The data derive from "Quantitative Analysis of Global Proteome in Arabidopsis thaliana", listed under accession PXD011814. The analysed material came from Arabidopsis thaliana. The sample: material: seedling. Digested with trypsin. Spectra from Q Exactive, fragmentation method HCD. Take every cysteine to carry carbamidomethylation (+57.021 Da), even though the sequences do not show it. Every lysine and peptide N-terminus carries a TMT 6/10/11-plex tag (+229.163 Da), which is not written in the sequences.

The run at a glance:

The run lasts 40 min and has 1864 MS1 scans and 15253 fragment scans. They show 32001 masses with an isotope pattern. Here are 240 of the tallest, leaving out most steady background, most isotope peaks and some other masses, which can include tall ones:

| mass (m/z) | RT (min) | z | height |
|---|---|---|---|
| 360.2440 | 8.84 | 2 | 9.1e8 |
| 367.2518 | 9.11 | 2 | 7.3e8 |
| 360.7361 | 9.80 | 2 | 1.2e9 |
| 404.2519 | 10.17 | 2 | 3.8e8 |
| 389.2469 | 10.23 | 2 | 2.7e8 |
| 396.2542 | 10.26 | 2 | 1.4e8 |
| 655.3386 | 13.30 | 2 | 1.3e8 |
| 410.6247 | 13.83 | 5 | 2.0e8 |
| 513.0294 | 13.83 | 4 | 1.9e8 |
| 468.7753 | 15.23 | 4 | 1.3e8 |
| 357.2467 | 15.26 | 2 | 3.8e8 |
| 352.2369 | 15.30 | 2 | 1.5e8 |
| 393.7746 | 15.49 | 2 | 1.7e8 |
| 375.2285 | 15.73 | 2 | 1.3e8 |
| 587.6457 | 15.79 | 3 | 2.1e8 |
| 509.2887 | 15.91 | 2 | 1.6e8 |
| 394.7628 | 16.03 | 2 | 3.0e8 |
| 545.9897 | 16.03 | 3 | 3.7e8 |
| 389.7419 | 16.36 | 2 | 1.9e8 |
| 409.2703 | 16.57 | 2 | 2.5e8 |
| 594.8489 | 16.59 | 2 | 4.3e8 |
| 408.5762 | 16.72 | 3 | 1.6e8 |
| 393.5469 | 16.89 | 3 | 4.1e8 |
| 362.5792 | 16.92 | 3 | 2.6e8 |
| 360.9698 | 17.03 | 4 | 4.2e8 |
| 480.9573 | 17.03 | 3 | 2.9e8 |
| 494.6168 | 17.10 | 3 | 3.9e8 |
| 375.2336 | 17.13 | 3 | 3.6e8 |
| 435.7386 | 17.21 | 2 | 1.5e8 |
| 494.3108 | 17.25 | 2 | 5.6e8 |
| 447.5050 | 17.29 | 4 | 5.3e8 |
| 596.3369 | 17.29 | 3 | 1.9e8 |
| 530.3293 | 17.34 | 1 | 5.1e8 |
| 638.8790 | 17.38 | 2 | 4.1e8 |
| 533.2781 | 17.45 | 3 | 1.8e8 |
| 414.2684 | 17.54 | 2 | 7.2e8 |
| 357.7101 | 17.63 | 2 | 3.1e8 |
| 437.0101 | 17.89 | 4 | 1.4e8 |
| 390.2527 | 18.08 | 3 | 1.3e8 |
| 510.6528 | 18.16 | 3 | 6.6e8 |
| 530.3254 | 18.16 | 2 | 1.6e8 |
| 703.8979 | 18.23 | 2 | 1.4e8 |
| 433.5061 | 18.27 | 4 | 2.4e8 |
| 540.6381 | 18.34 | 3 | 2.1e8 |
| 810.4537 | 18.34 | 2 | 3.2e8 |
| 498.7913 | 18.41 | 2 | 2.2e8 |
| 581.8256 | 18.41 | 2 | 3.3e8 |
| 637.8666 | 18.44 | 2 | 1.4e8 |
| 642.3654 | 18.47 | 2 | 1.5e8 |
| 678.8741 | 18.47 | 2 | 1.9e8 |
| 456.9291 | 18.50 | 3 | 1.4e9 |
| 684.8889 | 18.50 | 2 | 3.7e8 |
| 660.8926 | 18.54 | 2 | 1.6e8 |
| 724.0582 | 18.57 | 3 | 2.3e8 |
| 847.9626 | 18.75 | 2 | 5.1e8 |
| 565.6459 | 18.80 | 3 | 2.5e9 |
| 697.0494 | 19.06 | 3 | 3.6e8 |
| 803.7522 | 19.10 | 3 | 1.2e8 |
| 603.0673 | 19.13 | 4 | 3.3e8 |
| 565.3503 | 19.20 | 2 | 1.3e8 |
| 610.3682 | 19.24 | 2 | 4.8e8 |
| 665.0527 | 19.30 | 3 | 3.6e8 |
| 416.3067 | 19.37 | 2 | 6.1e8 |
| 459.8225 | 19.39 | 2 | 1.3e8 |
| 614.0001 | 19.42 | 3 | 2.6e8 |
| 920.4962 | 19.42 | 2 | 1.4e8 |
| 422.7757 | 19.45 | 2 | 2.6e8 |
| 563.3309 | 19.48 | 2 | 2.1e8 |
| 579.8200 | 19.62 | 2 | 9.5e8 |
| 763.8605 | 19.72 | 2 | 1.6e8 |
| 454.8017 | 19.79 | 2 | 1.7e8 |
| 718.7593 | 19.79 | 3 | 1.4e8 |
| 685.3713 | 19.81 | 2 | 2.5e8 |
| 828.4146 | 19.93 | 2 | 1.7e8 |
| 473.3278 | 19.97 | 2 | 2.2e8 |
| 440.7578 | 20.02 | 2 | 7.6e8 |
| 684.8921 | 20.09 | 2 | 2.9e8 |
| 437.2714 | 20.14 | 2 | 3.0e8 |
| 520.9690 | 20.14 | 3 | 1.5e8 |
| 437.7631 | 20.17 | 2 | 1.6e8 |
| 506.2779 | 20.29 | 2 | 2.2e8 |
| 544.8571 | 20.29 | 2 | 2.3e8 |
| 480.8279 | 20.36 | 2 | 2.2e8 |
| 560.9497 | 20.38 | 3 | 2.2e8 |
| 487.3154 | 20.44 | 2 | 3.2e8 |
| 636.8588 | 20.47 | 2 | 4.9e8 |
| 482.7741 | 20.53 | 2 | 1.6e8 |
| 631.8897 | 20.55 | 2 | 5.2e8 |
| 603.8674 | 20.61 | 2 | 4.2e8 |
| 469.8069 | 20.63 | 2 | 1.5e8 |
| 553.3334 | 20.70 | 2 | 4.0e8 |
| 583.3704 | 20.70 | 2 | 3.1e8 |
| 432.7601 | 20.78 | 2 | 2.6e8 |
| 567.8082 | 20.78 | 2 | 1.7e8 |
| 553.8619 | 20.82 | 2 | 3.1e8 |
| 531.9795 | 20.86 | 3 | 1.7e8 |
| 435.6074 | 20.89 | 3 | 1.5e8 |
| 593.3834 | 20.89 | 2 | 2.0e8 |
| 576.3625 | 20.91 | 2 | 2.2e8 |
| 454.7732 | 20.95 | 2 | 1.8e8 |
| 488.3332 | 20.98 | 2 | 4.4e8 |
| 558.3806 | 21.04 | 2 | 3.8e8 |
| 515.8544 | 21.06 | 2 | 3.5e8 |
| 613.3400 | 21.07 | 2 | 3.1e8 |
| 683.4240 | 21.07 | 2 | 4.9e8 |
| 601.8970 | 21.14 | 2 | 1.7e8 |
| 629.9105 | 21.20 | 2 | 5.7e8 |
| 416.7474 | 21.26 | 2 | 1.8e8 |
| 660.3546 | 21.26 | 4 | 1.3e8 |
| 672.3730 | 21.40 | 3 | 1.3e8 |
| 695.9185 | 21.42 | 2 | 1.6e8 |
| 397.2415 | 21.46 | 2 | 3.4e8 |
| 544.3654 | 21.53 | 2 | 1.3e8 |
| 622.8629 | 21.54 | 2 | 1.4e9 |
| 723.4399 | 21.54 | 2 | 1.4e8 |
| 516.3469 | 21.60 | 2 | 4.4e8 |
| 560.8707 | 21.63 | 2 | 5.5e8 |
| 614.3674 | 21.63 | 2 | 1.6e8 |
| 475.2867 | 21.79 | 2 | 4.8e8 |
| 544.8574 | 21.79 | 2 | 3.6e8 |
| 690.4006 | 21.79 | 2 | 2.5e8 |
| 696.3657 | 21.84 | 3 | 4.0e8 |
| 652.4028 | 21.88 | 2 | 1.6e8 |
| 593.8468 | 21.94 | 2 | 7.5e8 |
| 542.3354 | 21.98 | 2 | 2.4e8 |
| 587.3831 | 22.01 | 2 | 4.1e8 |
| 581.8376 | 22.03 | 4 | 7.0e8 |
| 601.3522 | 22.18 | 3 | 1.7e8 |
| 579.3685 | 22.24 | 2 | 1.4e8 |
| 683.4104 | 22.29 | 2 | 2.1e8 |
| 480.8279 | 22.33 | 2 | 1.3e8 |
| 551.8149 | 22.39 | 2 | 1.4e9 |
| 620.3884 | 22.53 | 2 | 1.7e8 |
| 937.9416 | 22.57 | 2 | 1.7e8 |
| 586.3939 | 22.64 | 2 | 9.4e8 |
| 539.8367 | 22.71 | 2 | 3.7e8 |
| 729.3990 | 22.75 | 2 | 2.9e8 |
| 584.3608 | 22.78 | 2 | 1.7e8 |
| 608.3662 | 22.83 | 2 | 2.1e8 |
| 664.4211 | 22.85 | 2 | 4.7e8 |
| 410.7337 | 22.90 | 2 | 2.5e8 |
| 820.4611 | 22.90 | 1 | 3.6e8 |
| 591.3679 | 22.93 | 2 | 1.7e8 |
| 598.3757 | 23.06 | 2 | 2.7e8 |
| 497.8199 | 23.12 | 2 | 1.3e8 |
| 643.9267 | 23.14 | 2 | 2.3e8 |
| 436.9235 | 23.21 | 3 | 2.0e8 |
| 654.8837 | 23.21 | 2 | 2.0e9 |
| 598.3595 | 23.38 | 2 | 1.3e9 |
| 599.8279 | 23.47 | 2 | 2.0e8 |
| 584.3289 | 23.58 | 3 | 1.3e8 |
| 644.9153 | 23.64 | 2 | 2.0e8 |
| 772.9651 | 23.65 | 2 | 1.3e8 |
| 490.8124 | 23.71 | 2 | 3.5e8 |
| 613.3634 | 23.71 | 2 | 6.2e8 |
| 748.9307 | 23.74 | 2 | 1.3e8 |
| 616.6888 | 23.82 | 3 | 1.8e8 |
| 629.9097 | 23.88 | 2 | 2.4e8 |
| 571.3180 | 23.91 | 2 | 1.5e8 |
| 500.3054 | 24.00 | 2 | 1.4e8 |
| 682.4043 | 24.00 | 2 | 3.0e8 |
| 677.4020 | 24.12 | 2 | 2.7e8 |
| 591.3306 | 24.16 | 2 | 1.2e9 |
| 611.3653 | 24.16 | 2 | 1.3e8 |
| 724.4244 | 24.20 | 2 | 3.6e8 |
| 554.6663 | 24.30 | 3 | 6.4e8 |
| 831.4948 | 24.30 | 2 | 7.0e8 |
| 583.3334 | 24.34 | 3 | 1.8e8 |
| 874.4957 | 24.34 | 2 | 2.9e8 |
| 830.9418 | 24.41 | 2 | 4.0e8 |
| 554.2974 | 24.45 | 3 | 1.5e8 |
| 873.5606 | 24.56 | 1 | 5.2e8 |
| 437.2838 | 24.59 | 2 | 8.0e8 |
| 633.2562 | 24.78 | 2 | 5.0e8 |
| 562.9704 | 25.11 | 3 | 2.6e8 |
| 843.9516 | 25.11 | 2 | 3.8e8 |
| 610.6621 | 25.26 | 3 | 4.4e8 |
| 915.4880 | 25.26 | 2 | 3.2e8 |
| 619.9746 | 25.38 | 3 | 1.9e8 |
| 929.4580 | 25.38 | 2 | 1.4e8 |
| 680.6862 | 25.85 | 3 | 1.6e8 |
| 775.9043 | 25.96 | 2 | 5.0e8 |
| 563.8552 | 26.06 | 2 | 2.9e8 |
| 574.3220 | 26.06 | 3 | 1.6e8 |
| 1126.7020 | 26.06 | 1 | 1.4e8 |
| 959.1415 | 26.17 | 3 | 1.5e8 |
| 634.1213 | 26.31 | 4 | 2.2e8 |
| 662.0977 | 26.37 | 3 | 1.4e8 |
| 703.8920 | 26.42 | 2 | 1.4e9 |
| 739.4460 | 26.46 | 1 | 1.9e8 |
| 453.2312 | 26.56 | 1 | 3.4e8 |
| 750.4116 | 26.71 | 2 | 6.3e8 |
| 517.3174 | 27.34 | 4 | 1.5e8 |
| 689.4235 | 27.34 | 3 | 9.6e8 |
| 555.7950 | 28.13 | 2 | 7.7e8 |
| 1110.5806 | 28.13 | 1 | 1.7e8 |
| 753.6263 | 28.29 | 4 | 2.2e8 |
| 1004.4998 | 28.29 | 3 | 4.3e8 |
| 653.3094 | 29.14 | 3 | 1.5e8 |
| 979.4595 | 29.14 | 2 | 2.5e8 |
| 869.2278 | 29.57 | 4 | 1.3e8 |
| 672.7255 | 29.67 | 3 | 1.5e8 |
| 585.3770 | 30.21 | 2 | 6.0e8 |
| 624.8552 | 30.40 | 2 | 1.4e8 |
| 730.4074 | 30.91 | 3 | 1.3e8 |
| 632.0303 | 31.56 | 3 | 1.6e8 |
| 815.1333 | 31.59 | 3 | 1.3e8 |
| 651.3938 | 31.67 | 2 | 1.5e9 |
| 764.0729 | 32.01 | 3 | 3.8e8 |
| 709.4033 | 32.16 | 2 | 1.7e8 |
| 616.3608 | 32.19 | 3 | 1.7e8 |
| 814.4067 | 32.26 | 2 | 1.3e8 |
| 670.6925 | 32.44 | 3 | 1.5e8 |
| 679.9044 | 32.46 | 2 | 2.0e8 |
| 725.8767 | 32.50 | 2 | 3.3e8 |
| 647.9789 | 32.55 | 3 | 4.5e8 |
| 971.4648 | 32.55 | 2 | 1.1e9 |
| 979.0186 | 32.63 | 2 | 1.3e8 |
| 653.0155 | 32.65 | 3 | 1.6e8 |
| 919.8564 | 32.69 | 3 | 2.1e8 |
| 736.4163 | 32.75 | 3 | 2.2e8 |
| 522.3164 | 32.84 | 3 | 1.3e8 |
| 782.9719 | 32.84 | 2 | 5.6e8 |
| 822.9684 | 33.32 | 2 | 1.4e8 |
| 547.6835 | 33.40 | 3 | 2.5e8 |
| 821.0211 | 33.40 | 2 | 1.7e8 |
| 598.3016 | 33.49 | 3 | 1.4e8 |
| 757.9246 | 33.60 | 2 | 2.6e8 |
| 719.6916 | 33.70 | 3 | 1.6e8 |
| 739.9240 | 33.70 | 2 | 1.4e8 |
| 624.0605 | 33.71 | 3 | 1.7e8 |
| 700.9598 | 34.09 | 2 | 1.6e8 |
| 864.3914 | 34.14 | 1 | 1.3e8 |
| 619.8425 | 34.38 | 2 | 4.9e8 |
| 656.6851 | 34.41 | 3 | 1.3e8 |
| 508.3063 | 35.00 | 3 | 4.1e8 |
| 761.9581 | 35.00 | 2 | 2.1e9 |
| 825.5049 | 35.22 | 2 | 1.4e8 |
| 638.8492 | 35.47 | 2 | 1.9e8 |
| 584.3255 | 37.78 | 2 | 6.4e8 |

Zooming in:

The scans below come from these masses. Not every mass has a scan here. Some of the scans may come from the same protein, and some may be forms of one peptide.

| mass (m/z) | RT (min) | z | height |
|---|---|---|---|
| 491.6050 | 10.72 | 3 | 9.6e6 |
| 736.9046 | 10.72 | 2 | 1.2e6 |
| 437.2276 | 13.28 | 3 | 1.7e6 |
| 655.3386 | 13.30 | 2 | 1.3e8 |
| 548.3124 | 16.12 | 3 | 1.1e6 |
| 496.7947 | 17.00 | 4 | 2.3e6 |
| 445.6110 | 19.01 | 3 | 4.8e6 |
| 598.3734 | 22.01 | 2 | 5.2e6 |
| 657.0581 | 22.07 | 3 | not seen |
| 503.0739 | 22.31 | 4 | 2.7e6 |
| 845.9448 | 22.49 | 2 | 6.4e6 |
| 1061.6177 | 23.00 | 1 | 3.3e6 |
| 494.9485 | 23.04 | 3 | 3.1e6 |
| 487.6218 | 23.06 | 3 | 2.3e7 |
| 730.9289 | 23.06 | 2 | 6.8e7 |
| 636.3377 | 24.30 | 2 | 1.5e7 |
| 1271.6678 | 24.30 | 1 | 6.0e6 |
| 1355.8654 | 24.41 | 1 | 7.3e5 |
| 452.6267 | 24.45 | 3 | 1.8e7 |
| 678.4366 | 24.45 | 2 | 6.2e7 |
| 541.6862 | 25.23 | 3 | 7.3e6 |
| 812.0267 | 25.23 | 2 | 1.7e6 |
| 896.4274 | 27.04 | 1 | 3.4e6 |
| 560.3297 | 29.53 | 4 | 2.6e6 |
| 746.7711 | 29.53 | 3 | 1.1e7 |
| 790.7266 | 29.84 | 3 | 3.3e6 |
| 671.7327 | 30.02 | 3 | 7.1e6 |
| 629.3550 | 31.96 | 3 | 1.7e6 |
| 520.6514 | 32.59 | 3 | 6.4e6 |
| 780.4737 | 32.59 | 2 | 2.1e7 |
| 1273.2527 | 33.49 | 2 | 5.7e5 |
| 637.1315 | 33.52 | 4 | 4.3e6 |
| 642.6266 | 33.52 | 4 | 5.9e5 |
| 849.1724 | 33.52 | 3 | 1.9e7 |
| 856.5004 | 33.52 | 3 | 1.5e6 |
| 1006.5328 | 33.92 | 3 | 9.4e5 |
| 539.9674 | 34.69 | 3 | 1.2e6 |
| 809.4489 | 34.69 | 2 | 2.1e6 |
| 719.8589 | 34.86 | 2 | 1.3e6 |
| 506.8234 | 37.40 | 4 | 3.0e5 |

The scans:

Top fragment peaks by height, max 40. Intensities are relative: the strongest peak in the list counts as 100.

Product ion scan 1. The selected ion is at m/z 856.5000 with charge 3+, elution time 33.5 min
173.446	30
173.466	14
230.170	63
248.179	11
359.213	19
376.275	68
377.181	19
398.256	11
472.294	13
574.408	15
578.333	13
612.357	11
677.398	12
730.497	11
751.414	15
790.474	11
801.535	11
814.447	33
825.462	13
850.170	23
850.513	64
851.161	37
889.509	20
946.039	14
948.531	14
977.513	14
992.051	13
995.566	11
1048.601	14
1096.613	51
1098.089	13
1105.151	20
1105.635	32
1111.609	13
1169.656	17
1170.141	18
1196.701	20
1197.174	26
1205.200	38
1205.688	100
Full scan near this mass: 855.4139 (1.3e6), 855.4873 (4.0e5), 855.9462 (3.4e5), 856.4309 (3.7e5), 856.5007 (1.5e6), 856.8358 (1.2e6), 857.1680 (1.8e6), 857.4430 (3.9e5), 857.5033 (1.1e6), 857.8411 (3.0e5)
Sequences that fit: {"ELLSGEKEGLLQLVSDK, carrying a sodium ion in place of a proton (+21.982 Da) at an undetermined site": "highly likely"}
Ion assignments: 376.275: y1; 578.333: y3; 677.398: y4; 790.474: y5; 948.531: y13²⁺; 992.051: y14²⁺; 1048.601: y15²⁺; 1105.151: y16²⁺; 359.213: b1; 472.294: b2; 889.509: b12²⁺; 946.039: b13²⁺; 995.566: b14²⁺; 1096.613: b16²⁺; 850.513: p-H2O³⁺; 230.170: intact tag

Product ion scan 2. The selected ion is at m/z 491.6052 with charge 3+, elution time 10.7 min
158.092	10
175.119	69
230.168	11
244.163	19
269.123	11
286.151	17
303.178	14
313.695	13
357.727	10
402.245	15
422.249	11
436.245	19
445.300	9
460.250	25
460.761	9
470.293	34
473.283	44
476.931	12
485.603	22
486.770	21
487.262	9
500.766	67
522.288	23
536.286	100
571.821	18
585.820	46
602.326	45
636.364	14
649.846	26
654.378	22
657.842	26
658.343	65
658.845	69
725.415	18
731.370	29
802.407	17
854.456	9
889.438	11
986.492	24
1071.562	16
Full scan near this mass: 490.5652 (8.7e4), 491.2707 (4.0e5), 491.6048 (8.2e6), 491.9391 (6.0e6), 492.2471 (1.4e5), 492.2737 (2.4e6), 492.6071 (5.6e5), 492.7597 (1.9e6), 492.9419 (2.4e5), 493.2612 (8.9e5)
Sequences that fit: {"TRPSAEEAVQR": "almost certain"}
Ion assignments: 175.119: y1; 303.178: y2; 402.245: y3; 473.283: y4; 602.326: y5; 731.370: y6; 802.407: y7; 889.438: y8; 986.492: y9; 244.163: b2²⁺; 436.245: b6²⁺; 500.766: b7²⁺; 1071.562: b8; 536.286: b8²⁺; 585.820: b9²⁺; 649.846: b10²⁺; 158.092: y1-NH3; 286.151: y2-NH3; 470.293: b2-NH3; 654.378: b4-NH3; 725.415: b5-NH3; 854.456: b6-NH3; 485.603: p-H2O³⁺; 230.168: intact tag

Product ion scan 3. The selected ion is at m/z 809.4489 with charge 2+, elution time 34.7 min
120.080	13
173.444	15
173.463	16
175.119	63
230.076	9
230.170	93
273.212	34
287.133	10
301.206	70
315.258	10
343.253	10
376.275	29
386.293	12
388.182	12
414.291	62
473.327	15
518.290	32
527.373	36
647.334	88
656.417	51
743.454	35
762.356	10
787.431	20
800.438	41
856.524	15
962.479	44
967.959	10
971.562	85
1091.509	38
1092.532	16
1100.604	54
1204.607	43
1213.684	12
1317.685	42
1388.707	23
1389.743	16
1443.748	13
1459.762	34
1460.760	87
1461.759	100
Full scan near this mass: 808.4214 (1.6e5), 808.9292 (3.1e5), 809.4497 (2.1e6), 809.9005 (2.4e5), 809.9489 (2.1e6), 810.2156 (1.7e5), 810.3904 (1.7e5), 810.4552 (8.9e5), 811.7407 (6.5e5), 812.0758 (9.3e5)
Sequences that fit: {"ALLESLDELTER": "almost certain"}
Ion assignments: 175.119: y1; 518.290: y4; 647.334: y5; 762.356: y6; 962.479: y8; 1091.509: y9; 1204.607: y10; 1317.685: y11; 301.206: b1; 414.291: b2; 527.373: b3; 656.417: b4; 743.454: b5; 856.524: b6; 971.562: b7; 1100.604: b8; 1213.684: b9; 287.133: y2-NH3; 388.182: y3-NH3; 273.212: a1; 386.293: a2; 800.438: p-H2O²⁺; 230.170: intact tag

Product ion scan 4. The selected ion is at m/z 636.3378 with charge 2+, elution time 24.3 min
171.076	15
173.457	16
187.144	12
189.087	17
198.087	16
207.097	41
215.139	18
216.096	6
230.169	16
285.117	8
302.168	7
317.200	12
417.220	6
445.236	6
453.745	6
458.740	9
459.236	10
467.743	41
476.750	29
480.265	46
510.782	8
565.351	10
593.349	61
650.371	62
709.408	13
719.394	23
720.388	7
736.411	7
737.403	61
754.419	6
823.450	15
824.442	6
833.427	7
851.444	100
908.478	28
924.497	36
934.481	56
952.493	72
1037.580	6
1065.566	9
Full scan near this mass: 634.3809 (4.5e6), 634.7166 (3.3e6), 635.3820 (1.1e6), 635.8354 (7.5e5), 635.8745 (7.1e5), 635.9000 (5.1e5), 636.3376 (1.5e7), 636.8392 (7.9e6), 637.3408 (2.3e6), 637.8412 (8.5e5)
Sequences that fit: {"SYLGSNTLTS": "almost certain"}
Ion assignments: 207.097: y2; 317.200: b1; 480.265: b2; 593.349: b3; 650.371: b4; 737.403: b5; 851.444: b6; 952.493: b7; 189.087: y2-H2O; 302.168: y3-H2O; 719.394: b5-H2O; 833.427: b6-H2O; 934.481: b7-H2O; 565.351: a3; 709.408: a5; 823.450: a6; 924.497: a7; 187.144: internal TL-CO; 198.087: internal NT-H2O; 215.139: internal TL; 216.096: internal NT; 230.169: intact tag

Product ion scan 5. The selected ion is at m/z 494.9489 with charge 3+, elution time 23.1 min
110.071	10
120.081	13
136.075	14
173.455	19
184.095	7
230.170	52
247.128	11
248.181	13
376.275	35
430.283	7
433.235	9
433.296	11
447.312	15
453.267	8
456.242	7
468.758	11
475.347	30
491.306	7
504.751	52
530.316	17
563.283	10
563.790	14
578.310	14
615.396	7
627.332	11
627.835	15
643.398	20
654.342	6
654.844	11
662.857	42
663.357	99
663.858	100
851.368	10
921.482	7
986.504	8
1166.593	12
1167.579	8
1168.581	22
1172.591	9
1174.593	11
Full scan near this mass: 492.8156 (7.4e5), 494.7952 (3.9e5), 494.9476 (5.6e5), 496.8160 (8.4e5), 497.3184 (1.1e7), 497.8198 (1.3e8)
Sequences that fit: {"FSNPPVDVK, carrying a sodium ion in place of a proton (+21.982 Da) at an undetermined site": "about even"}
Ion assignments: 376.275: y1; 475.347: y2; 453.267: y6²⁺; 578.310: b3; 120.081: imm. F; 230.170: intact tag

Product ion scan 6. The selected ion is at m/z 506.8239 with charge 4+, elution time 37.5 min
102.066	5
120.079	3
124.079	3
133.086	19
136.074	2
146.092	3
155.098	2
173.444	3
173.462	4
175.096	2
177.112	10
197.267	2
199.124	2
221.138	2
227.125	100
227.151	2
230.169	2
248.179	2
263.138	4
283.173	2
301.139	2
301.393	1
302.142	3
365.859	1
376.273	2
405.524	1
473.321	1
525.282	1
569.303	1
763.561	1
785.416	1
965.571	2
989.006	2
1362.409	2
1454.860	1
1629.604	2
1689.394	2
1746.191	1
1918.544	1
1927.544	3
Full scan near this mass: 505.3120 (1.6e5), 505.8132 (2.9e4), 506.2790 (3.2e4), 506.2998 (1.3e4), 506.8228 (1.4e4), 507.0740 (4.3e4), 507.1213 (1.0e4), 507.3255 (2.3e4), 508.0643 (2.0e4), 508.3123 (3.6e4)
Sequences that fit: unknown

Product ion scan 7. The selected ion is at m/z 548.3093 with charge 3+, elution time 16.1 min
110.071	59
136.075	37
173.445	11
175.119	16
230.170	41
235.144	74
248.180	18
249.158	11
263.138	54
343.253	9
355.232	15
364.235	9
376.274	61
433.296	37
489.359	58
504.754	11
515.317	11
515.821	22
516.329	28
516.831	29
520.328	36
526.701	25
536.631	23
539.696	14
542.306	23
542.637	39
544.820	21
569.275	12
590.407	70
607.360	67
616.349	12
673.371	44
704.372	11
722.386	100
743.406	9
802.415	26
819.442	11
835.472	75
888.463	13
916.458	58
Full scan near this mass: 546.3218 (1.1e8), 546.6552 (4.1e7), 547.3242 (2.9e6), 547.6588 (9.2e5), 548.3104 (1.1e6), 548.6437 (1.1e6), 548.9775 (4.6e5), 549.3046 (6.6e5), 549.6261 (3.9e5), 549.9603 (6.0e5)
Sequences that fit: {"LSQDENHTIK": "almost certain"}
Ion assignments: 376.274: y1; 489.359: y2; 590.407: y3; 364.235: y4²⁺; 343.253: b1; 673.371: b4; 802.415: b5; 916.458: b6; 355.232: y4-H2O²⁺; 569.275: b8-NH3²⁺; 888.463: a6; 542.306: p-H2O³⁺; 542.637: p-NH3³⁺; 110.071: imm. H; 230.170: intact tag

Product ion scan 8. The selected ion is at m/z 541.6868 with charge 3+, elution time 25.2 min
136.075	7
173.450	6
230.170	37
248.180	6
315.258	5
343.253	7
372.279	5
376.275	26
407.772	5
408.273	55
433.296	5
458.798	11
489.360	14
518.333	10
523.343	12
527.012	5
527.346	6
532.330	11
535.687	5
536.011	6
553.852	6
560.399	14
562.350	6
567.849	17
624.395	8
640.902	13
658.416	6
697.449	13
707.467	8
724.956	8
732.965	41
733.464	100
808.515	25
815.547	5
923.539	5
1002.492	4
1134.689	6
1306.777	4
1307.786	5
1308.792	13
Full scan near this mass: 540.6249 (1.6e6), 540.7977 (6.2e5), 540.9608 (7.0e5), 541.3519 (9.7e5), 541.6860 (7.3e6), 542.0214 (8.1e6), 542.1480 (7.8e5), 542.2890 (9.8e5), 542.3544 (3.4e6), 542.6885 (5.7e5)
Sequences that fit: {"IKDTFALK": "almost certain"}
Ion assignments: 376.275: y1; 489.360: y2; 560.399: y3; 707.467: y4; 808.515: y5; 923.539: y6; 640.902: y7²⁺; 343.253: b1; 815.547: b3; 408.273: b3²⁺; 458.798: b4²⁺; 532.330: b5²⁺; 1134.689: b6; 567.849: b6²⁺; 624.395: b7²⁺; 315.258: a1; 535.687: p-H2O³⁺; 536.011: p-NH3³⁺; 230.170: intact tag

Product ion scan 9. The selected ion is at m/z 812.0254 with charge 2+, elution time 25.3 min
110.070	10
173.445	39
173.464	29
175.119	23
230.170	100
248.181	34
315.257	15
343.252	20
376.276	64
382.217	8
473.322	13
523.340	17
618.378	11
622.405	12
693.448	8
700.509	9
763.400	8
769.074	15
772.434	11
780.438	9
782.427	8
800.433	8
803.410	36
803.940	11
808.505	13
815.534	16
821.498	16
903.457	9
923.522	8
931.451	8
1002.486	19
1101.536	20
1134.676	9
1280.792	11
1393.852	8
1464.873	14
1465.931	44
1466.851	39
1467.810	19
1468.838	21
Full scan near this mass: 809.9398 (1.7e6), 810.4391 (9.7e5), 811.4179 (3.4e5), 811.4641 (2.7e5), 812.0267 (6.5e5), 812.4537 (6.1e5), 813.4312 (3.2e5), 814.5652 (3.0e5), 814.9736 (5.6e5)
Same neutral mass as scan 8, at another charge and at about the same time. Shared peaks include scan 8's b1, b3, b6, y1, y5 and y6.
Sequences that fit: {"IKDTFALK": "almost certain"}
Ion assignments: 376.276: y1; 808.505: y5; 923.522: y6; 1280.792: y7; 343.252: b1; 700.509: b2; 815.534: b3; 1134.676: b6; 315.257: a1; 230.170: intact tag

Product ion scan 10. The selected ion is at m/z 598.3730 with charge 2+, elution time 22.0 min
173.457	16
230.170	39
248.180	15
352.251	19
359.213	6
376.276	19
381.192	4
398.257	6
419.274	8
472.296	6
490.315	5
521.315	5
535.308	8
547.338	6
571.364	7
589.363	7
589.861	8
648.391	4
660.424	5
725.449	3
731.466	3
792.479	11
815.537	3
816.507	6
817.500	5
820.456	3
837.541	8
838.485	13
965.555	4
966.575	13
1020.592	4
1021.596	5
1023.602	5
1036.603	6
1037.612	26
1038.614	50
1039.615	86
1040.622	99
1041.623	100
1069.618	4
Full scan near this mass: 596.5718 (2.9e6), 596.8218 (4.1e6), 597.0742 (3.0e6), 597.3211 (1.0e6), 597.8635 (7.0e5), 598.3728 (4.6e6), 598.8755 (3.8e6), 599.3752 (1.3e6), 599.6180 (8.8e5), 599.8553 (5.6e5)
Sequences that fit: {"SFAIGNK at M+1": "less likely", "SFALGNK at M+1": "less likely"}
I/L variants: identical fragment masses.
Ion assignments for the leading candidate: 376.276: y1; 490.315: y2; 547.338: y3; 660.424: y4; 731.466: y5; 535.308: b3; 648.391: b4; 230.170: intact tag

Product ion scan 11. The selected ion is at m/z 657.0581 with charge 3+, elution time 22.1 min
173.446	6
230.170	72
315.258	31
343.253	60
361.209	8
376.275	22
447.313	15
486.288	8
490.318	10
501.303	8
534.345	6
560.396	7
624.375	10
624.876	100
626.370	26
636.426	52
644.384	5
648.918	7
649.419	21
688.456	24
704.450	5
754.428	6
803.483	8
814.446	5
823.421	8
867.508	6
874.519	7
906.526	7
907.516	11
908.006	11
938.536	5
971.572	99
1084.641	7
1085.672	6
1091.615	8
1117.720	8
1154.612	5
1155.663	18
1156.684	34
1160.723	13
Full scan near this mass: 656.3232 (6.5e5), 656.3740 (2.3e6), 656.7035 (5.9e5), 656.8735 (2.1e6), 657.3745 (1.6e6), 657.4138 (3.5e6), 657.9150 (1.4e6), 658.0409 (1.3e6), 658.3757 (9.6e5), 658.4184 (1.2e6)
Sequences that fit: {"GKLEDAVTYGTK": "more likely than not"}
Ion assignments: 376.275: y1; 534.345: y3; 501.303: b5²⁺; 230.170: intact tag
Further peaks fit a co-eluting peptide: LPADQLAK, charge 2, m/z 657.41; its peaks: 447.313: y2; 560.396: y3; 626.370: b4; 688.456: y4; 754.428: b5; 803.483: y5; 867.508: b6; 874.519: y6; 971.572: y7

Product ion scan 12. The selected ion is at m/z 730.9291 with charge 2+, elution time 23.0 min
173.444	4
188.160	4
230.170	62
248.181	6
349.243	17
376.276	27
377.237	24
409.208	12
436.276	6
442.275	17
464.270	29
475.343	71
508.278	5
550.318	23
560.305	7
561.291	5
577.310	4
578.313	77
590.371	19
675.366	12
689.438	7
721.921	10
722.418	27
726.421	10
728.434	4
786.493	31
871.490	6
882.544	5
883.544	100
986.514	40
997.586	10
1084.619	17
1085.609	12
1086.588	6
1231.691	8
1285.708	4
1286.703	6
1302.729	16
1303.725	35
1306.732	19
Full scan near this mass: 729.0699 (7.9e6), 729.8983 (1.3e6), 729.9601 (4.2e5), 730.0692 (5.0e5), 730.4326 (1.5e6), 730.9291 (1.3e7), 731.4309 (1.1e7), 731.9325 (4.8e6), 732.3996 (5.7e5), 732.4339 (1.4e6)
Sequences that fit: {"FSNPPVDVK": "almost certain"}
Ion assignments: 376.276: y1; 475.343: y2; 590.371: y3; 689.438: y4; 786.493: y5; 883.544: y6; 442.275: y6²⁺; 997.586: y7; 1084.619: y8; 377.237: b1; 464.270: b2; 578.313: b3; 675.366: b4; 871.490: b6; 986.514: b7; 560.305: b3-H2O; 561.291: b3-NH3; 349.243: a1; 436.276: a2; 550.318: a3; 721.921: p-H2O²⁺; 722.418: p-NH3²⁺; 409.208: internal PPVD; 508.278: internal PPVDV; 230.170: intact tag

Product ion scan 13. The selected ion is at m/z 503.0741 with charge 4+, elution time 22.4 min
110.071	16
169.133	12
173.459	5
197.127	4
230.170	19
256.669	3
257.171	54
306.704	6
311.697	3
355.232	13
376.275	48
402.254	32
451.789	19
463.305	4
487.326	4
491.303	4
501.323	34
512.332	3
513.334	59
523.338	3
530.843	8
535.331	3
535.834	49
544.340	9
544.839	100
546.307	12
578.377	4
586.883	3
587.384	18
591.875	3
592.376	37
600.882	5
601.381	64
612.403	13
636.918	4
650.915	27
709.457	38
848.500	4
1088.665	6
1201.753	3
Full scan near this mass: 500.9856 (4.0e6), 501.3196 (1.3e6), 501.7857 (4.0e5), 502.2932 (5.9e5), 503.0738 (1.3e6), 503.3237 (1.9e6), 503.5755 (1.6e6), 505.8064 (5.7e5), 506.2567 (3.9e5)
Sequences that fit: {"KTDVVSLVPVHK": "almost certain"}
Ion assignments: 376.275: y1; 513.334: y2; 257.171: y2²⁺; 612.403: y3; 306.704: y3²⁺; 709.457: y4; 355.232: y4²⁺; 402.254: b3²⁺; 451.789: b4²⁺; 501.323: b5²⁺; 1088.665: b6; 544.839: b6²⁺; 1201.753: b7; 601.381: b7²⁺; 650.915: b8²⁺; 535.834: b6-H2O²⁺; 592.376: b7-H2O²⁺; 169.133: internal VP-CO; 197.127: internal VP; 110.071: imm. H; 230.170: intact tag

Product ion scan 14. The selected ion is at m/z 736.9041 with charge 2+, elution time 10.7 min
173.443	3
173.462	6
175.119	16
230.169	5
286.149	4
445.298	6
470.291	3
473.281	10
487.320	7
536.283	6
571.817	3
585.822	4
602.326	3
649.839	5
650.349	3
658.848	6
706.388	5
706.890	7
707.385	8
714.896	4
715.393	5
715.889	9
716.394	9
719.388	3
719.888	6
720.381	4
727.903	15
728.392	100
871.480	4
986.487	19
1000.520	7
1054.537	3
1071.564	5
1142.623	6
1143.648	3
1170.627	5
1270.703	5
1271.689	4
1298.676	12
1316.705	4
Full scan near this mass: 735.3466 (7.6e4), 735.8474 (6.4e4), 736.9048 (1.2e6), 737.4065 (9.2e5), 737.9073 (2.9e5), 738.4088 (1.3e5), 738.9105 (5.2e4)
The same neutral mass as scan 2, in a different charge state and at about the same time. The peaks in common include scan 2's b8, b8²⁺, b9²⁺, b10²⁺, y1, y4, y5 and y9.
Sequences that fit: {"TRPSAEEAVQR": "almost certain"}
Ion assignments: 175.119: y1; 473.281: y4; 602.326: y5; 986.487: y9; 487.320: b2; 871.480: b6; 1000.520: b7; 1071.564: b8; 536.283: b8²⁺; 1170.627: b9; 585.822: b9²⁺; 1298.676: b10; 649.839: b10²⁺; 286.149: y2-NH3; 470.291: b2-NH3; 1054.537: b8-NH3; 727.903: p-H2O²⁺; 728.392: p-NH3²⁺; 230.169: intact tag

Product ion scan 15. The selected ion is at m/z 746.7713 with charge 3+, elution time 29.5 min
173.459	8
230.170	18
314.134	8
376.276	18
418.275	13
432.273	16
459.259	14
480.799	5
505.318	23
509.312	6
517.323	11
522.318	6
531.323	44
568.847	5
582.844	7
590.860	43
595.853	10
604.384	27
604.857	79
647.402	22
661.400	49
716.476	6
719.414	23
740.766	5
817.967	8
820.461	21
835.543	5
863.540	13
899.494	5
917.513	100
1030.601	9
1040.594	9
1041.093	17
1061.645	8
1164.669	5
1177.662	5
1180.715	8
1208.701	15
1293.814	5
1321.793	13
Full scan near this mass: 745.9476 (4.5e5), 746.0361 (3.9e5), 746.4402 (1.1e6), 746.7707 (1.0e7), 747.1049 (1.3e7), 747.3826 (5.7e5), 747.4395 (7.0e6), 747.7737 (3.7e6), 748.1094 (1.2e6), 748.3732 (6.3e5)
Sequences that fit: {"EKFPTFLPTDVEK": "almost certain"}
Ion assignments: 376.276: y1; 505.318: y2; 604.384: y3; 719.414: y4; 820.461: y5; 917.513: y6; 459.259: y6²⁺; 1030.601: y7; 1177.662: y8; 716.476: b2; 863.540: b3; 432.273: b3²⁺; 480.799: b4²⁺; 1061.645: b5; 531.323: b5²⁺; 1208.701: b6; 604.857: b6²⁺; 1321.793: b7; 661.400: b7²⁺; 817.967: b10²⁺; 522.318: b5-H2O²⁺; 595.853: b6-H2O²⁺; 835.543: a3; 1180.715: a6; 740.766: p-H2O³⁺; 314.134: internal PTD; 230.170: intact tag

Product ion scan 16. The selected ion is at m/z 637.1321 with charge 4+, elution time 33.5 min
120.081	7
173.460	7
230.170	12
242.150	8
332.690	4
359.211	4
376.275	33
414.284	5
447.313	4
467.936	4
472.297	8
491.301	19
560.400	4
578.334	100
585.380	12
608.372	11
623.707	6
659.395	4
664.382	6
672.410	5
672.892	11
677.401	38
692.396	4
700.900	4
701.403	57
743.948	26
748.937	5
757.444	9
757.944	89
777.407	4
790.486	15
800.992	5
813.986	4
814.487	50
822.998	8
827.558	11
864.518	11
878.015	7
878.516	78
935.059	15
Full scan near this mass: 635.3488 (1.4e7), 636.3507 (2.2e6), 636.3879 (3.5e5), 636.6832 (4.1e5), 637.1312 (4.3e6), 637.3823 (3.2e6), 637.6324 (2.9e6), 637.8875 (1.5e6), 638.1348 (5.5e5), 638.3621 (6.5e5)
Against scan 1, the neutral mass is about 21.98 Da lighter. Shared peaks include that scan's b1, b2, y1, y3, y4 and y5. Shifted by that mass, divided by the ion's charge: that scan's b12²⁺ to 878.516, b13²⁺ to 935.059.
Sequences that fit: {"ELLSGEKEGLLQLVSDK": "almost certain"}
Ion assignments: 376.275: y1; 491.301: y2; 578.334: y3; 677.401: y4; 790.486: y5; 359.211: b1; 472.297: b2; 585.380: b3; 672.410: b4; 608.372: b7²⁺; 672.892: b8²⁺; 701.403: b9²⁺; 757.944: b10²⁺; 814.487: b11²⁺; 878.516: b12²⁺; 935.059: b13²⁺; 659.395: y4-H2O; 664.382: b8-NH3²⁺; 692.396: b9-H2O²⁺; 748.937: b10-H2O²⁺; 242.150: internal LQ; 230.170: intact tag

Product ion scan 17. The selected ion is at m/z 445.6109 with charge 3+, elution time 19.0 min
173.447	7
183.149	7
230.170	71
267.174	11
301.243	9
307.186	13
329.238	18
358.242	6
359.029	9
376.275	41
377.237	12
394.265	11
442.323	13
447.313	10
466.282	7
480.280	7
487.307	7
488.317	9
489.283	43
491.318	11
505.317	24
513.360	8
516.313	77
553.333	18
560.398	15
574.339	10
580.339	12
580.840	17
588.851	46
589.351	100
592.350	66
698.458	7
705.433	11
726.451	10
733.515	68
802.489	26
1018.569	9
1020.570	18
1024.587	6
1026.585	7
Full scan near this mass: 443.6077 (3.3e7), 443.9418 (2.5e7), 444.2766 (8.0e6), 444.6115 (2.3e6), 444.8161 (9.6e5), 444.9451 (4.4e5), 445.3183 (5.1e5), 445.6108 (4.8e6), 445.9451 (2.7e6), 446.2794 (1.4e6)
Sequences that fit: {"FRPLSEK": "almost certain"}
Ion assignments: 376.275: y1; 505.317: y2; 592.350: y3; 705.433: y4; 802.489: y5; 377.237: b1; 267.174: b2²⁺; 480.280: b6²⁺; 487.307: y2-H2O; 574.339: y3-H2O; 516.313: b2-NH3; 307.186: b3-NH3²⁺; 726.451: b4-NH3; 230.170: intact tag

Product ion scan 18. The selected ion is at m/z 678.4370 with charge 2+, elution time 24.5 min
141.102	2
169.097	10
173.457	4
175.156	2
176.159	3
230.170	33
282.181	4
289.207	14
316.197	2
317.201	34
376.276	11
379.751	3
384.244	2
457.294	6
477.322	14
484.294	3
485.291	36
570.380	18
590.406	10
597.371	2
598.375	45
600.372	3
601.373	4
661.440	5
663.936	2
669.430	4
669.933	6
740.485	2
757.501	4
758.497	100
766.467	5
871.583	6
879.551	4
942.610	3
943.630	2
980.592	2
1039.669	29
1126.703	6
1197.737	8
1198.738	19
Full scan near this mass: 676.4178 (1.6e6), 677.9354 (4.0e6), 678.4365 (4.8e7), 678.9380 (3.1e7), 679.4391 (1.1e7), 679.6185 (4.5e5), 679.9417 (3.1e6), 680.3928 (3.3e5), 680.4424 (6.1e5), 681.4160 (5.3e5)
Sequences that fit: {"SPAIPALTK": "almost certain"}
Ion assignments: 376.276: y1; 477.322: y2; 590.406: y3; 661.440: y4; 758.497: y5; 379.751: y5²⁺; 871.583: y6; 942.610: y7; 1039.669: y8; 317.201: b1; 485.291: b3; 598.375: b4; 766.467: b6; 879.551: b7; 980.592: b8; 740.485: y5-H2O; 289.207: a1; 457.294: a3; 570.380: a4; 669.430: p-H2O²⁺; 141.102: internal PA-CO; 169.097: internal PA; 282.181: internal PAI; 230.170: intact tag; 669.933: p-H2O²⁺+i

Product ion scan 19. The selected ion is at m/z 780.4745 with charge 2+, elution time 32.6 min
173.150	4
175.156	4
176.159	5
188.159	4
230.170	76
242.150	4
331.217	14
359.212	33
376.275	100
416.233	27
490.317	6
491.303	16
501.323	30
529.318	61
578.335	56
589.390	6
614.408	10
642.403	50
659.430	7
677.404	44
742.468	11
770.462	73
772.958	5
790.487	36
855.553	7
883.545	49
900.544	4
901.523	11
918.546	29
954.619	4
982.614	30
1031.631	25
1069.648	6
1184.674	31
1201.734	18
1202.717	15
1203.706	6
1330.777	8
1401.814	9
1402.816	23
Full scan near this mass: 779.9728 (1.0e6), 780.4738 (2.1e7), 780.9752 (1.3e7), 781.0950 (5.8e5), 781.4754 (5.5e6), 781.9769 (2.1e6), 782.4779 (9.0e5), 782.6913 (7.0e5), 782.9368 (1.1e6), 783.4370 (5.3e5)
Against scan 16, this peptide measures about 985.56 Da lighter. Recurring here: that scan's b1, y1, y2, y3, y4 and y5.
Sequences that fit: {"EGLLQLVSDK": "almost certain"}
Ion assignments: 376.275: y1; 491.303: y2; 578.335: y3; 677.404: y4; 790.487: y5; 918.546: y6; 1031.631: y7; 1201.734: y9; 359.212: b1; 416.233: b2; 529.318: b3; 642.403: b4; 770.462: b5; 883.545: b6; 982.614: b7; 1069.648: b8; 1184.674: b9; 900.544: y6-H2O; 901.523: y6-NH3; 331.217: a1; 501.323: a3; 614.408: a4; 742.468: a5; 855.553: a6; 954.619: a7; 242.150: internal LQ; 230.170: intact tag

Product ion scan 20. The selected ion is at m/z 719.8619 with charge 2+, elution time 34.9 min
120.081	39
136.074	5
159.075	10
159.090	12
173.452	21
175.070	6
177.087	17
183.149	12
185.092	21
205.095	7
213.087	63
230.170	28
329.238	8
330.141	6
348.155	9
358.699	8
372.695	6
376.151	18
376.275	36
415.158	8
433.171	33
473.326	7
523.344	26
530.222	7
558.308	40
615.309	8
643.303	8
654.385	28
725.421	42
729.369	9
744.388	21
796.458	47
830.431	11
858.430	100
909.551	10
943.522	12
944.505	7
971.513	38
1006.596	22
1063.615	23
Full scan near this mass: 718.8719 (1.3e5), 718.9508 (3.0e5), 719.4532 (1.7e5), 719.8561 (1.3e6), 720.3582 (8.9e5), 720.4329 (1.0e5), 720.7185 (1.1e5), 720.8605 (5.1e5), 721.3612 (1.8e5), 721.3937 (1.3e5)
Sequences that fit: {"VNDWNLFGSSA": "almost certain"}
Ion assignments: 177.087: y2; 329.238: b1; 558.308: b3; 744.388: b4; 858.430: b5; 971.513: b6; 159.075: y2-H2O; 830.431: a5; 943.522: a6; 120.081: imm. F; 159.090: imm. W; 230.170: intact tag

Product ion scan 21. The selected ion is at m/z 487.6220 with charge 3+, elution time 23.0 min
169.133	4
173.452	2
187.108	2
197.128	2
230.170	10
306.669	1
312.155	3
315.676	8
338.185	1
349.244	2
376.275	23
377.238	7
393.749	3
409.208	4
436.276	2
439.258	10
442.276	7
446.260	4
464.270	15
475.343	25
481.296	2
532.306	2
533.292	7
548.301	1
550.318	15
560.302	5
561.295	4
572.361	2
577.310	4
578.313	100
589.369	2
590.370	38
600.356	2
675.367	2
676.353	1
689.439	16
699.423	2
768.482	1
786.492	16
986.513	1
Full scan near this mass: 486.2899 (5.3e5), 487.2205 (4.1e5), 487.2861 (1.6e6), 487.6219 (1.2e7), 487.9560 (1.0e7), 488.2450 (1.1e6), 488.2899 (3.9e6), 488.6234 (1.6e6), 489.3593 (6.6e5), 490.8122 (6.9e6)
Same neutral mass as scan 12, in a different charge state and at about the same time. The peaks in common include that scan's b4, b7, y1, y2, y3, y4, y5 and y6²⁺.
Sequences that fit: {"FSNPPVDVK": "almost certain"}
Ion assignments: 376.275: y1; 475.343: y2; 590.370: y3; 689.439: y4; 786.492: y5; 393.749: y5²⁺; 442.276: y6²⁺; 377.238: b1; 464.270: b2; 578.313: b3; 675.367: b4; 986.513: b7; 572.361: y3-H2O; 768.482: y5-H2O; 446.260: b2-H2O; 560.302: b3-H2O; 349.244: a1; 436.276: a2; 550.318: a3; 169.133: internal PV-CO; 197.128: internal PV; 312.155: internal PVD; 409.208: internal PPVD; 230.170: intact tag

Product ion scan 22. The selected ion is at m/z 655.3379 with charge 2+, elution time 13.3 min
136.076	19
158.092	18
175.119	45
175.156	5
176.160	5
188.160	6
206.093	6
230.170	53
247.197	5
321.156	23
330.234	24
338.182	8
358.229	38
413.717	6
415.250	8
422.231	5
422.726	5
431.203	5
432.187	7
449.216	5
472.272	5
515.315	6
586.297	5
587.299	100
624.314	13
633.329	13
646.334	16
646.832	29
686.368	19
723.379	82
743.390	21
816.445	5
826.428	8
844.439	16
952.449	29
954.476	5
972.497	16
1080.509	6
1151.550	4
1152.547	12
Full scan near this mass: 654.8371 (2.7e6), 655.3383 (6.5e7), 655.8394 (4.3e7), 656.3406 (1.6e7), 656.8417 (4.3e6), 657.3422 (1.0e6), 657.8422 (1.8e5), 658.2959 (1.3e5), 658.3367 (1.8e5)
Sequences that fit: {"QGGDVGTQYR": "almost certain"}
Ion assignments: 175.119: y1; 338.182: y2; 624.314: y5; 723.379: y6; 952.449: y9; 358.229: b1; 415.250: b2; 472.272: b3; 587.299: b4; 686.368: b5; 743.390: b6; 844.439: b7; 972.497: b8; 158.092: y1-NH3; 321.156: y2-NH3; 449.216: y3-NH3; 826.428: b7-H2O; 954.476: b8-H2O; 330.234: a1; 816.445: a7; 646.334: p-H2O²⁺; 646.832: p-NH3²⁺; 136.076: imm. Y; 230.170: intact tag

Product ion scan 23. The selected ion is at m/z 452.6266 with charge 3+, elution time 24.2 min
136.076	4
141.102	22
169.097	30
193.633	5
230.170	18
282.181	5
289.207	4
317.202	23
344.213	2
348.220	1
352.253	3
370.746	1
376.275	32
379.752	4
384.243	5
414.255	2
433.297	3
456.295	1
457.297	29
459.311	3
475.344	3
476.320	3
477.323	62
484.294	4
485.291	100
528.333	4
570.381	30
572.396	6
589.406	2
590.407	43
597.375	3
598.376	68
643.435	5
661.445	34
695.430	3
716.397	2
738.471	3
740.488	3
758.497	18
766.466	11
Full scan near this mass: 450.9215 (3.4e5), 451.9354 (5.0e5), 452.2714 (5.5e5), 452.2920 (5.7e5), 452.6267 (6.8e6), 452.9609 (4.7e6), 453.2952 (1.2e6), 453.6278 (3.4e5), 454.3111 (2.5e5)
Same neutral mass as scan 18, at another charge and at about the same time. Shared peaks include that scan's b4, b6, y1, y2, y3, y4, y5 and y5²⁺.
Sequences that fit: {"SPAIPALTK": "almost certain"}
Ion assignments: 376.275: y1; 477.323: y2; 590.407: y3; 661.445: y4; 758.497: y5; 379.752: y5²⁺; 317.202: b1; 414.255: b2; 485.291: b3; 598.376: b4; 695.430: b5; 766.466: b6; 459.311: y2-H2O; 572.396: y3-H2O; 643.435: y4-H2O; 740.488: y5-H2O; 370.746: y5-H2O²⁺; 289.207: a1; 457.297: a3; 570.381: a4; 738.471: a6; 141.102: internal PA-CO; 169.097: internal PA; 282.181: internal PAI; 230.170: intact tag

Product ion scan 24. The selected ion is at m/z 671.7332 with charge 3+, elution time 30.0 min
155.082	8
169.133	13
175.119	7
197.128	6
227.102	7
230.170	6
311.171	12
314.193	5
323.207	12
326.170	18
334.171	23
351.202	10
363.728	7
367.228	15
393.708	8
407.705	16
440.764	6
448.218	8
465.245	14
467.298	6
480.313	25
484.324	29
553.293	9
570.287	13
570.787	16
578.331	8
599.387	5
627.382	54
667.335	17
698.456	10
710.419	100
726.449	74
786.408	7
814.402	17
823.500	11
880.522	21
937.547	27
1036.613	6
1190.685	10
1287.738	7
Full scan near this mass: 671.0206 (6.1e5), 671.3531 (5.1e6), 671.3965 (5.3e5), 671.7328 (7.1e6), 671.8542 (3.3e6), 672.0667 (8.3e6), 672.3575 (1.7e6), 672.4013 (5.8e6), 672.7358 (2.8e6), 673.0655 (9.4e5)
Sequences that fit: {"HLFVPGPVNIPEPVIR": "almost certain"}
Ion assignments: 175.119: y1; 484.324: y4; 710.419: y6; 937.547: y8; 1036.613: y9; 1287.738: y12; 367.228: b1; 480.313: b2; 627.382: b3; 314.193: b3²⁺; 726.449: b4; 363.728: b4²⁺; 823.500: b5; 880.522: b6; 440.764: b6²⁺; 1190.685: b9; 467.298: y4-NH3; 599.387: a3; 698.456: a4; 155.082: internal PG; 169.133: internal VP-CO; 197.128: internal VP; 227.102: internal PE; 311.171: internal PVN; 326.170: internal EPV; 351.202: internal VPGP; 465.245: internal PGPVN; 578.331: internal PGPVNI; 230.170: intact tag

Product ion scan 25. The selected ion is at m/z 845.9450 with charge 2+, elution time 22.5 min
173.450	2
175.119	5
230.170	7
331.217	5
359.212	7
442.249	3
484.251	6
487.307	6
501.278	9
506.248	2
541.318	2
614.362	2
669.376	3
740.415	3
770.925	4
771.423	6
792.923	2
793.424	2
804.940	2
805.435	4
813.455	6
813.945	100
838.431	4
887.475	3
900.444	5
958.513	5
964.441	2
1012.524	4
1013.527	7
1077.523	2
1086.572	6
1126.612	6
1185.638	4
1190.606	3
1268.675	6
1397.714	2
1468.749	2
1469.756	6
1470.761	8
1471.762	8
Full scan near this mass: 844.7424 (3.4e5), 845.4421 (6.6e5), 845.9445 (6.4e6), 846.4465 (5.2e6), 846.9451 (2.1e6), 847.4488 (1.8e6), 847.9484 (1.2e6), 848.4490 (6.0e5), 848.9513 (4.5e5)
Sequences that fit: {"EM[Oxidation]VQACLLPGATR": "almost certain"}
Ion assignments: 175.119: y1; 501.278: y5; 614.362: y6; 887.475: y8; 958.513: y9; 1086.572: y10; 1185.638: y11; 359.212: b1; 506.248: b2; 964.441: b6; 1077.523: b7; 1190.606: b8; 484.251: y5-NH3; 1268.675: y12-CH4SO; 442.249: b2-CH4SO; 541.318: b3-CH4SO; 669.376: b4-CH4SO; 740.415: b5-CH4SO; 900.444: b6-CH4SO; 1013.527: b7-CH4SO; 1126.612: b8-CH4SO; 1397.714: b11-H2O; 331.217: a1; 813.945: p-CH4SO²⁺; 230.170: intact tag

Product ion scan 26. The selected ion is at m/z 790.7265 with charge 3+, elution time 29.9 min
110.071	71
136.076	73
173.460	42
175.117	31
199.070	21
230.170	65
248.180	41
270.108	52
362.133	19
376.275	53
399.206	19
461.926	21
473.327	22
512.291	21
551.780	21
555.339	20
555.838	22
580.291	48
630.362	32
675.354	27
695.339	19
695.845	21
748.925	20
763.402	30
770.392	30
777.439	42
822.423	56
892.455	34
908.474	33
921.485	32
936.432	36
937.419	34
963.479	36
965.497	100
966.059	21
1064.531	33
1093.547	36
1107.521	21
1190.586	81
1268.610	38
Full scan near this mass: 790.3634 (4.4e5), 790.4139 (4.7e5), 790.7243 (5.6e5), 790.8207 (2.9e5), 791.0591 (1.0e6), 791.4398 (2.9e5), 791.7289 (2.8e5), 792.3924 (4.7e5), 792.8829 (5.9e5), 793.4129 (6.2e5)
Sequences that fit: {"SLAEFMGHGFTAEEEEK": "almost certain"}
Ion assignments: 376.275: y1; 763.402: y4; 892.455: y5; 963.479: y6; 1064.531: y7; 1268.610: y9; 630.362: b4; 777.439: b5; 908.474: b6; 965.497: b7; 551.780: b8²⁺; 580.291: b9²⁺; 695.339: b11-H2O²⁺; 473.327: a3; 110.071: imm. H; 230.170: intact tag; 695.845: b11-H2O²⁺+i

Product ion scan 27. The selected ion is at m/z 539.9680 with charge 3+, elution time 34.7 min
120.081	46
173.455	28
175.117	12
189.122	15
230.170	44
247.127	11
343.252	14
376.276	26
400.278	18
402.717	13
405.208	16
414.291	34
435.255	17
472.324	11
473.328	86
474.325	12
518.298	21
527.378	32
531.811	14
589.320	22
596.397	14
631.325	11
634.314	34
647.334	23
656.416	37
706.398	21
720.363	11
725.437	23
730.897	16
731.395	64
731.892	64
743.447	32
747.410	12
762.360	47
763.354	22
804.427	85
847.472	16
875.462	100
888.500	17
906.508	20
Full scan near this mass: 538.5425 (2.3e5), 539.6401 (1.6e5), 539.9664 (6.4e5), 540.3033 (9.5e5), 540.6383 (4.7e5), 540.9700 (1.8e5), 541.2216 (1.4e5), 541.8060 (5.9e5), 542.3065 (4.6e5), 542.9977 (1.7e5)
Same neutral mass as scan 3, in a different charge state and at about the same time. Shared peaks include scan 3's b2, b3, b4, b5, y1, y4, y5 and y6.
Sequences that fit: {"ALLESLDELTER": "almost certain"}
Ion assignments: 175.117: y1; 405.208: y3; 518.298: y4; 647.334: y5; 762.360: y6; 414.291: b2; 527.378: b3; 656.416: b4; 743.447: b5; 725.437: b5-H2O; 230.170: intact tag

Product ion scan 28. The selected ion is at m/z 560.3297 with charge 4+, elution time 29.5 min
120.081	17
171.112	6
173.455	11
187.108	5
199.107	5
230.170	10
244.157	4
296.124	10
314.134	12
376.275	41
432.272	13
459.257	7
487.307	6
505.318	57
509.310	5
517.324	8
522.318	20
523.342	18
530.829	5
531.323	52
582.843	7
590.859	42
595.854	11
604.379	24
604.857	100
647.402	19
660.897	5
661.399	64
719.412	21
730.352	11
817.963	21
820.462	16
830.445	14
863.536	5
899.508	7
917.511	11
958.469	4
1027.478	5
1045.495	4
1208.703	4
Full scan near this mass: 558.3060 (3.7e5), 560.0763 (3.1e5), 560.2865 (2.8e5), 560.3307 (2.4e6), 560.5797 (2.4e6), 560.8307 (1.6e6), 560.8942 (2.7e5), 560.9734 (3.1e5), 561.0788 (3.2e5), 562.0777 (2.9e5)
The same neutral mass as scan 15, in a different charge state and at about the same time. The peaks in common include scan 15's b10²⁺, y1, y2, y3, y4, y5, y6 and y6²⁺.
Sequences that fit: {"EKFPTFLPTDVEK": "almost certain"}
Ion assignments: 376.275: y1; 505.318: y2; 604.379: y3; 719.412: y4; 820.462: y5; 917.511: y6; 459.257: y6²⁺; 863.536: b3; 432.272: b3²⁺; 531.323: b5²⁺; 1208.703: b6; 604.857: b6²⁺; 661.399: b7²⁺; 817.963: b10²⁺; 487.307: y2-H2O; 244.157: y2-H2O²⁺; 899.508: y6-H2O; 522.318: b5-H2O²⁺; 595.854: b6-H2O²⁺; 171.112: internal PT-CO; 199.107: internal PT; 296.124: internal PTD-H2O; 314.134: internal PTD; 120.081: imm. F; 230.170: intact tag

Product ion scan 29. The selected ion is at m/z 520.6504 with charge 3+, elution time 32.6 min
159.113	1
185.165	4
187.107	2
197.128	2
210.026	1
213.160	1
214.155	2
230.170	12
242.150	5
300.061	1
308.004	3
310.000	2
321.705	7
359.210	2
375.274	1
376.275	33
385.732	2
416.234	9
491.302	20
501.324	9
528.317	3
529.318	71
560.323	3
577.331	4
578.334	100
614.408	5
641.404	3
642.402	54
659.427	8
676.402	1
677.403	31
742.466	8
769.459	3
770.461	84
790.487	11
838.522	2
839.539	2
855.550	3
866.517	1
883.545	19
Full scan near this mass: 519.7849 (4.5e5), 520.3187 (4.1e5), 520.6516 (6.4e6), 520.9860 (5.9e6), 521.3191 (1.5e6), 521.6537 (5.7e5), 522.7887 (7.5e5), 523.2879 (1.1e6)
Same neutral mass as scan 19, in a different charge state and at about the same time. The peaks in common include scan 19's b4, b5, b6, y1, y2, y3, y4 and y5.
Sequences that fit: {"EGLLQLVSDK": "almost certain"}
Ion assignments: 376.275: y1; 491.302: y2; 578.334: y3; 677.403: y4; 790.487: y5; 359.210: b1; 416.234: b2; 529.318: b3; 642.402: b4; 770.461: b5; 883.545: b6; 560.323: y3-H2O; 866.517: b6-NH3; 501.324: a3; 614.408: a4; 742.466: a5; 855.550: a6; 159.113: internal VS-CO; 185.165: internal LV-CO; 187.107: internal VS; 213.160: internal LV; 214.155: internal LQ-CO; 242.150: internal LQ; 230.170: intact tag

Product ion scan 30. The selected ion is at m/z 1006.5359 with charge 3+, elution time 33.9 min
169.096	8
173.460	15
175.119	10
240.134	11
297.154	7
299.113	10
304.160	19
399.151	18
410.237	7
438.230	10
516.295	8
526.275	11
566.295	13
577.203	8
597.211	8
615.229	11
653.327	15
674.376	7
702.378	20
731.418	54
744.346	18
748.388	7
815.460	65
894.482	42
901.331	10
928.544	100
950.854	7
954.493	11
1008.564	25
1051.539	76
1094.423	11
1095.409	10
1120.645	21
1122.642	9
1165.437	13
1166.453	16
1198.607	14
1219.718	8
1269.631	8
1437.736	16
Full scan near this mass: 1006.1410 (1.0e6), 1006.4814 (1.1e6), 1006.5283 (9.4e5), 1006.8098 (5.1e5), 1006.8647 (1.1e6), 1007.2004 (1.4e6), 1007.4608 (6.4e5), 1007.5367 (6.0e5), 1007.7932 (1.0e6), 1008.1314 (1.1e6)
Sequences that fit: {"ANTWLIPPTAAQSPAAFPPLPVEDER": "almost certain"}
Ion assignments: 175.119: y1; 304.160: y2; 744.346: y6; 954.493: y8; 1051.539: y9; 526.275: y9²⁺; 1198.607: y10; 1269.631: y11; 1437.736: y13; 516.295: b3; 702.378: b4; 815.460: b5; 928.544: b6; 1122.642: b8; 1008.564: b7-NH3; 674.376: a4; 169.096: internal PA; 240.134: internal PAA; 438.230: internal PPTAA; 566.295: internal PPTAAQ

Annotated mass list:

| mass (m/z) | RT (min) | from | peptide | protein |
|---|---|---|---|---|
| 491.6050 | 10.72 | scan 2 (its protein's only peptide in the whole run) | TRPSAEEAVQR | RBP47B' (rests on one peptide) |
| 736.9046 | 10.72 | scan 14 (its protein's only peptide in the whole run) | TRPSAEEAVQR | RBP47B' (rests on one peptide) |
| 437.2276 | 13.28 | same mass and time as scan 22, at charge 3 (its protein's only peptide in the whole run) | QGGDVGTQYR | MSR4 (rests on one peptide) |
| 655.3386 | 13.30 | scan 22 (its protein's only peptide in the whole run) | QGGDVGTQYR | MSR4 (rests on one peptide) |
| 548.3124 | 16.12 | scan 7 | LSQDENHTIK | AGT1 |
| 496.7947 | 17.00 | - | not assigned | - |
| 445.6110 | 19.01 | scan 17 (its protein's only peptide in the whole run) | FRPLSEK | Uncharacterized protein (A0A654G3Z0) (rests on one peptide) |
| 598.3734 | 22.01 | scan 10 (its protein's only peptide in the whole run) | SFAIGNK at M+1 (only a guess) | KIN14A (or a close relative), if the peptide is right (rests on one peptide) |
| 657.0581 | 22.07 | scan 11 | GKLEDAVTYGTK (uncertain) | REC1, if the peptide is right |
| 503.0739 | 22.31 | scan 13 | KTDVVSLVPVHK | REC1 |
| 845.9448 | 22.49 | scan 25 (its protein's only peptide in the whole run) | EM[Oxidation]VQACLLPGATR | rps14 (rests on one peptide) |
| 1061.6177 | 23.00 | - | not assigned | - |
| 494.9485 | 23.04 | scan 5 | FSNPPVDVK plus a sodium ion in place of a proton (+21.982 Da), site not determined (only a guess) | TS1, if the peptide is right |
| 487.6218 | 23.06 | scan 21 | FSNPPVDVK | TS1 |
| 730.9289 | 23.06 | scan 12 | FSNPPVDVK | TS1 |
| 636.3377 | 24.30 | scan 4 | SYLGSNTLTS | TS1 |
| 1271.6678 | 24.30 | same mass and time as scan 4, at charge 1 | SYLGSNTLTS | TS1 |
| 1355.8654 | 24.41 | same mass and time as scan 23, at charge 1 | SPAIPALTK | AGT1 |
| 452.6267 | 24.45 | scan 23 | SPAIPALTK | AGT1 |
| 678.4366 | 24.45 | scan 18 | SPAIPALTK | AGT1 |
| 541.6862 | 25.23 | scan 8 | IKDTFALK | F16A14.4 (Q9LMH4) |
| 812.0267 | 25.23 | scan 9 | IKDTFALK | F16A14.4 (Q9LMH4) |
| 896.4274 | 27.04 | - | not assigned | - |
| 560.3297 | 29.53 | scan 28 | EKFPTFLPTDVEK | F16A14.4 (Q9LMH4) |
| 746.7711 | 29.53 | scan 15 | EKFPTFLPTDVEK | F16A14.4 (Q9LMH4) |
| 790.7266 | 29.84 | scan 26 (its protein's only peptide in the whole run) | SLAEFMGHGFTAEEEEK | SOT18 (rests on one peptide) |
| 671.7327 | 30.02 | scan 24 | HLFVPGPVNIPEPVIR | AGT1 |
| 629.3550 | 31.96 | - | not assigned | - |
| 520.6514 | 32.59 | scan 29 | EGLLQLVSDK | APX1 |
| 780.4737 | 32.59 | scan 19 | EGLLQLVSDK | APX1 |
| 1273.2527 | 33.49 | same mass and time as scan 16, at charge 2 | ELLSGEKEGLLQLVSDK | APX1 |
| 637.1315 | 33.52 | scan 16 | ELLSGEKEGLLQLVSDK | APX1 |
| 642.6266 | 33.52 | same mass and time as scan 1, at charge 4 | ELLSGEKEGLLQLVSDK plus a sodium ion in place of a proton (+21.982 Da), site not determined | APX1 |
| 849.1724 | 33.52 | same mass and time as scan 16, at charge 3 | ELLSGEKEGLLQLVSDK | APX1 |
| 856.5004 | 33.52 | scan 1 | ELLSGEKEGLLQLVSDK, carrying a sodium ion in place of a proton (+21.982 Da) at an undetermined site | APX1 |
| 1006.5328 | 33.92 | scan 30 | ANTWLIPPTAAQSPAAFPPLPVEDER | REC1 |
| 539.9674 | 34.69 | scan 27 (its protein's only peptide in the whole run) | ALLESLDELTER | KIN14A (rests on one peptide) |
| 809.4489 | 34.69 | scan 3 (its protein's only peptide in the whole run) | ALLESLDELTER | KIN14A (rests on one peptide) |
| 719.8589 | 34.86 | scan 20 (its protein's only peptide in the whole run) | VNDWNLFGSSA | At1g69680/T6C23_12 (Q94C15) (rests on one peptide) |
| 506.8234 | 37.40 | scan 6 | not assigned | - |

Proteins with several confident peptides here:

- Scans 1, 16, 19 and 29: 2 peptides of L-ascorbate peroxidase 1, cytosolic (APX1, Q05431). These scans cover residues 193-209 of its 250 residues.
- Scans 4, 12 and 21: 2 peptides of Threonine synthase 1, chloroplastic (TS1, Q9S7B5). These scans cover residues 497-505 and 517-526 of its 526 residues. Scan 5 may belong here too.
- Scans 7, 18, 23 and 24: 3 peptides of Serine--glyoxylate aminotransferase (AGT1, Q56YA5). These scans cover residues 11-26, 37-45 and 130-139 of its 401 residues.
- Scans 8, 9, 15 and 28: 2 peptides of F16A14.4 (Q9LMH4). These scans cover residues 338-358 of its 633 residues.
- Scans 13 and 30: 2 peptides of Protein REDUCED CHLOROPLAST COVERAGE 1 (REC1, F4HS99). These scans cover residues 282-307 and 852-863 of its 1797 residues. Scan 11 may belong here too.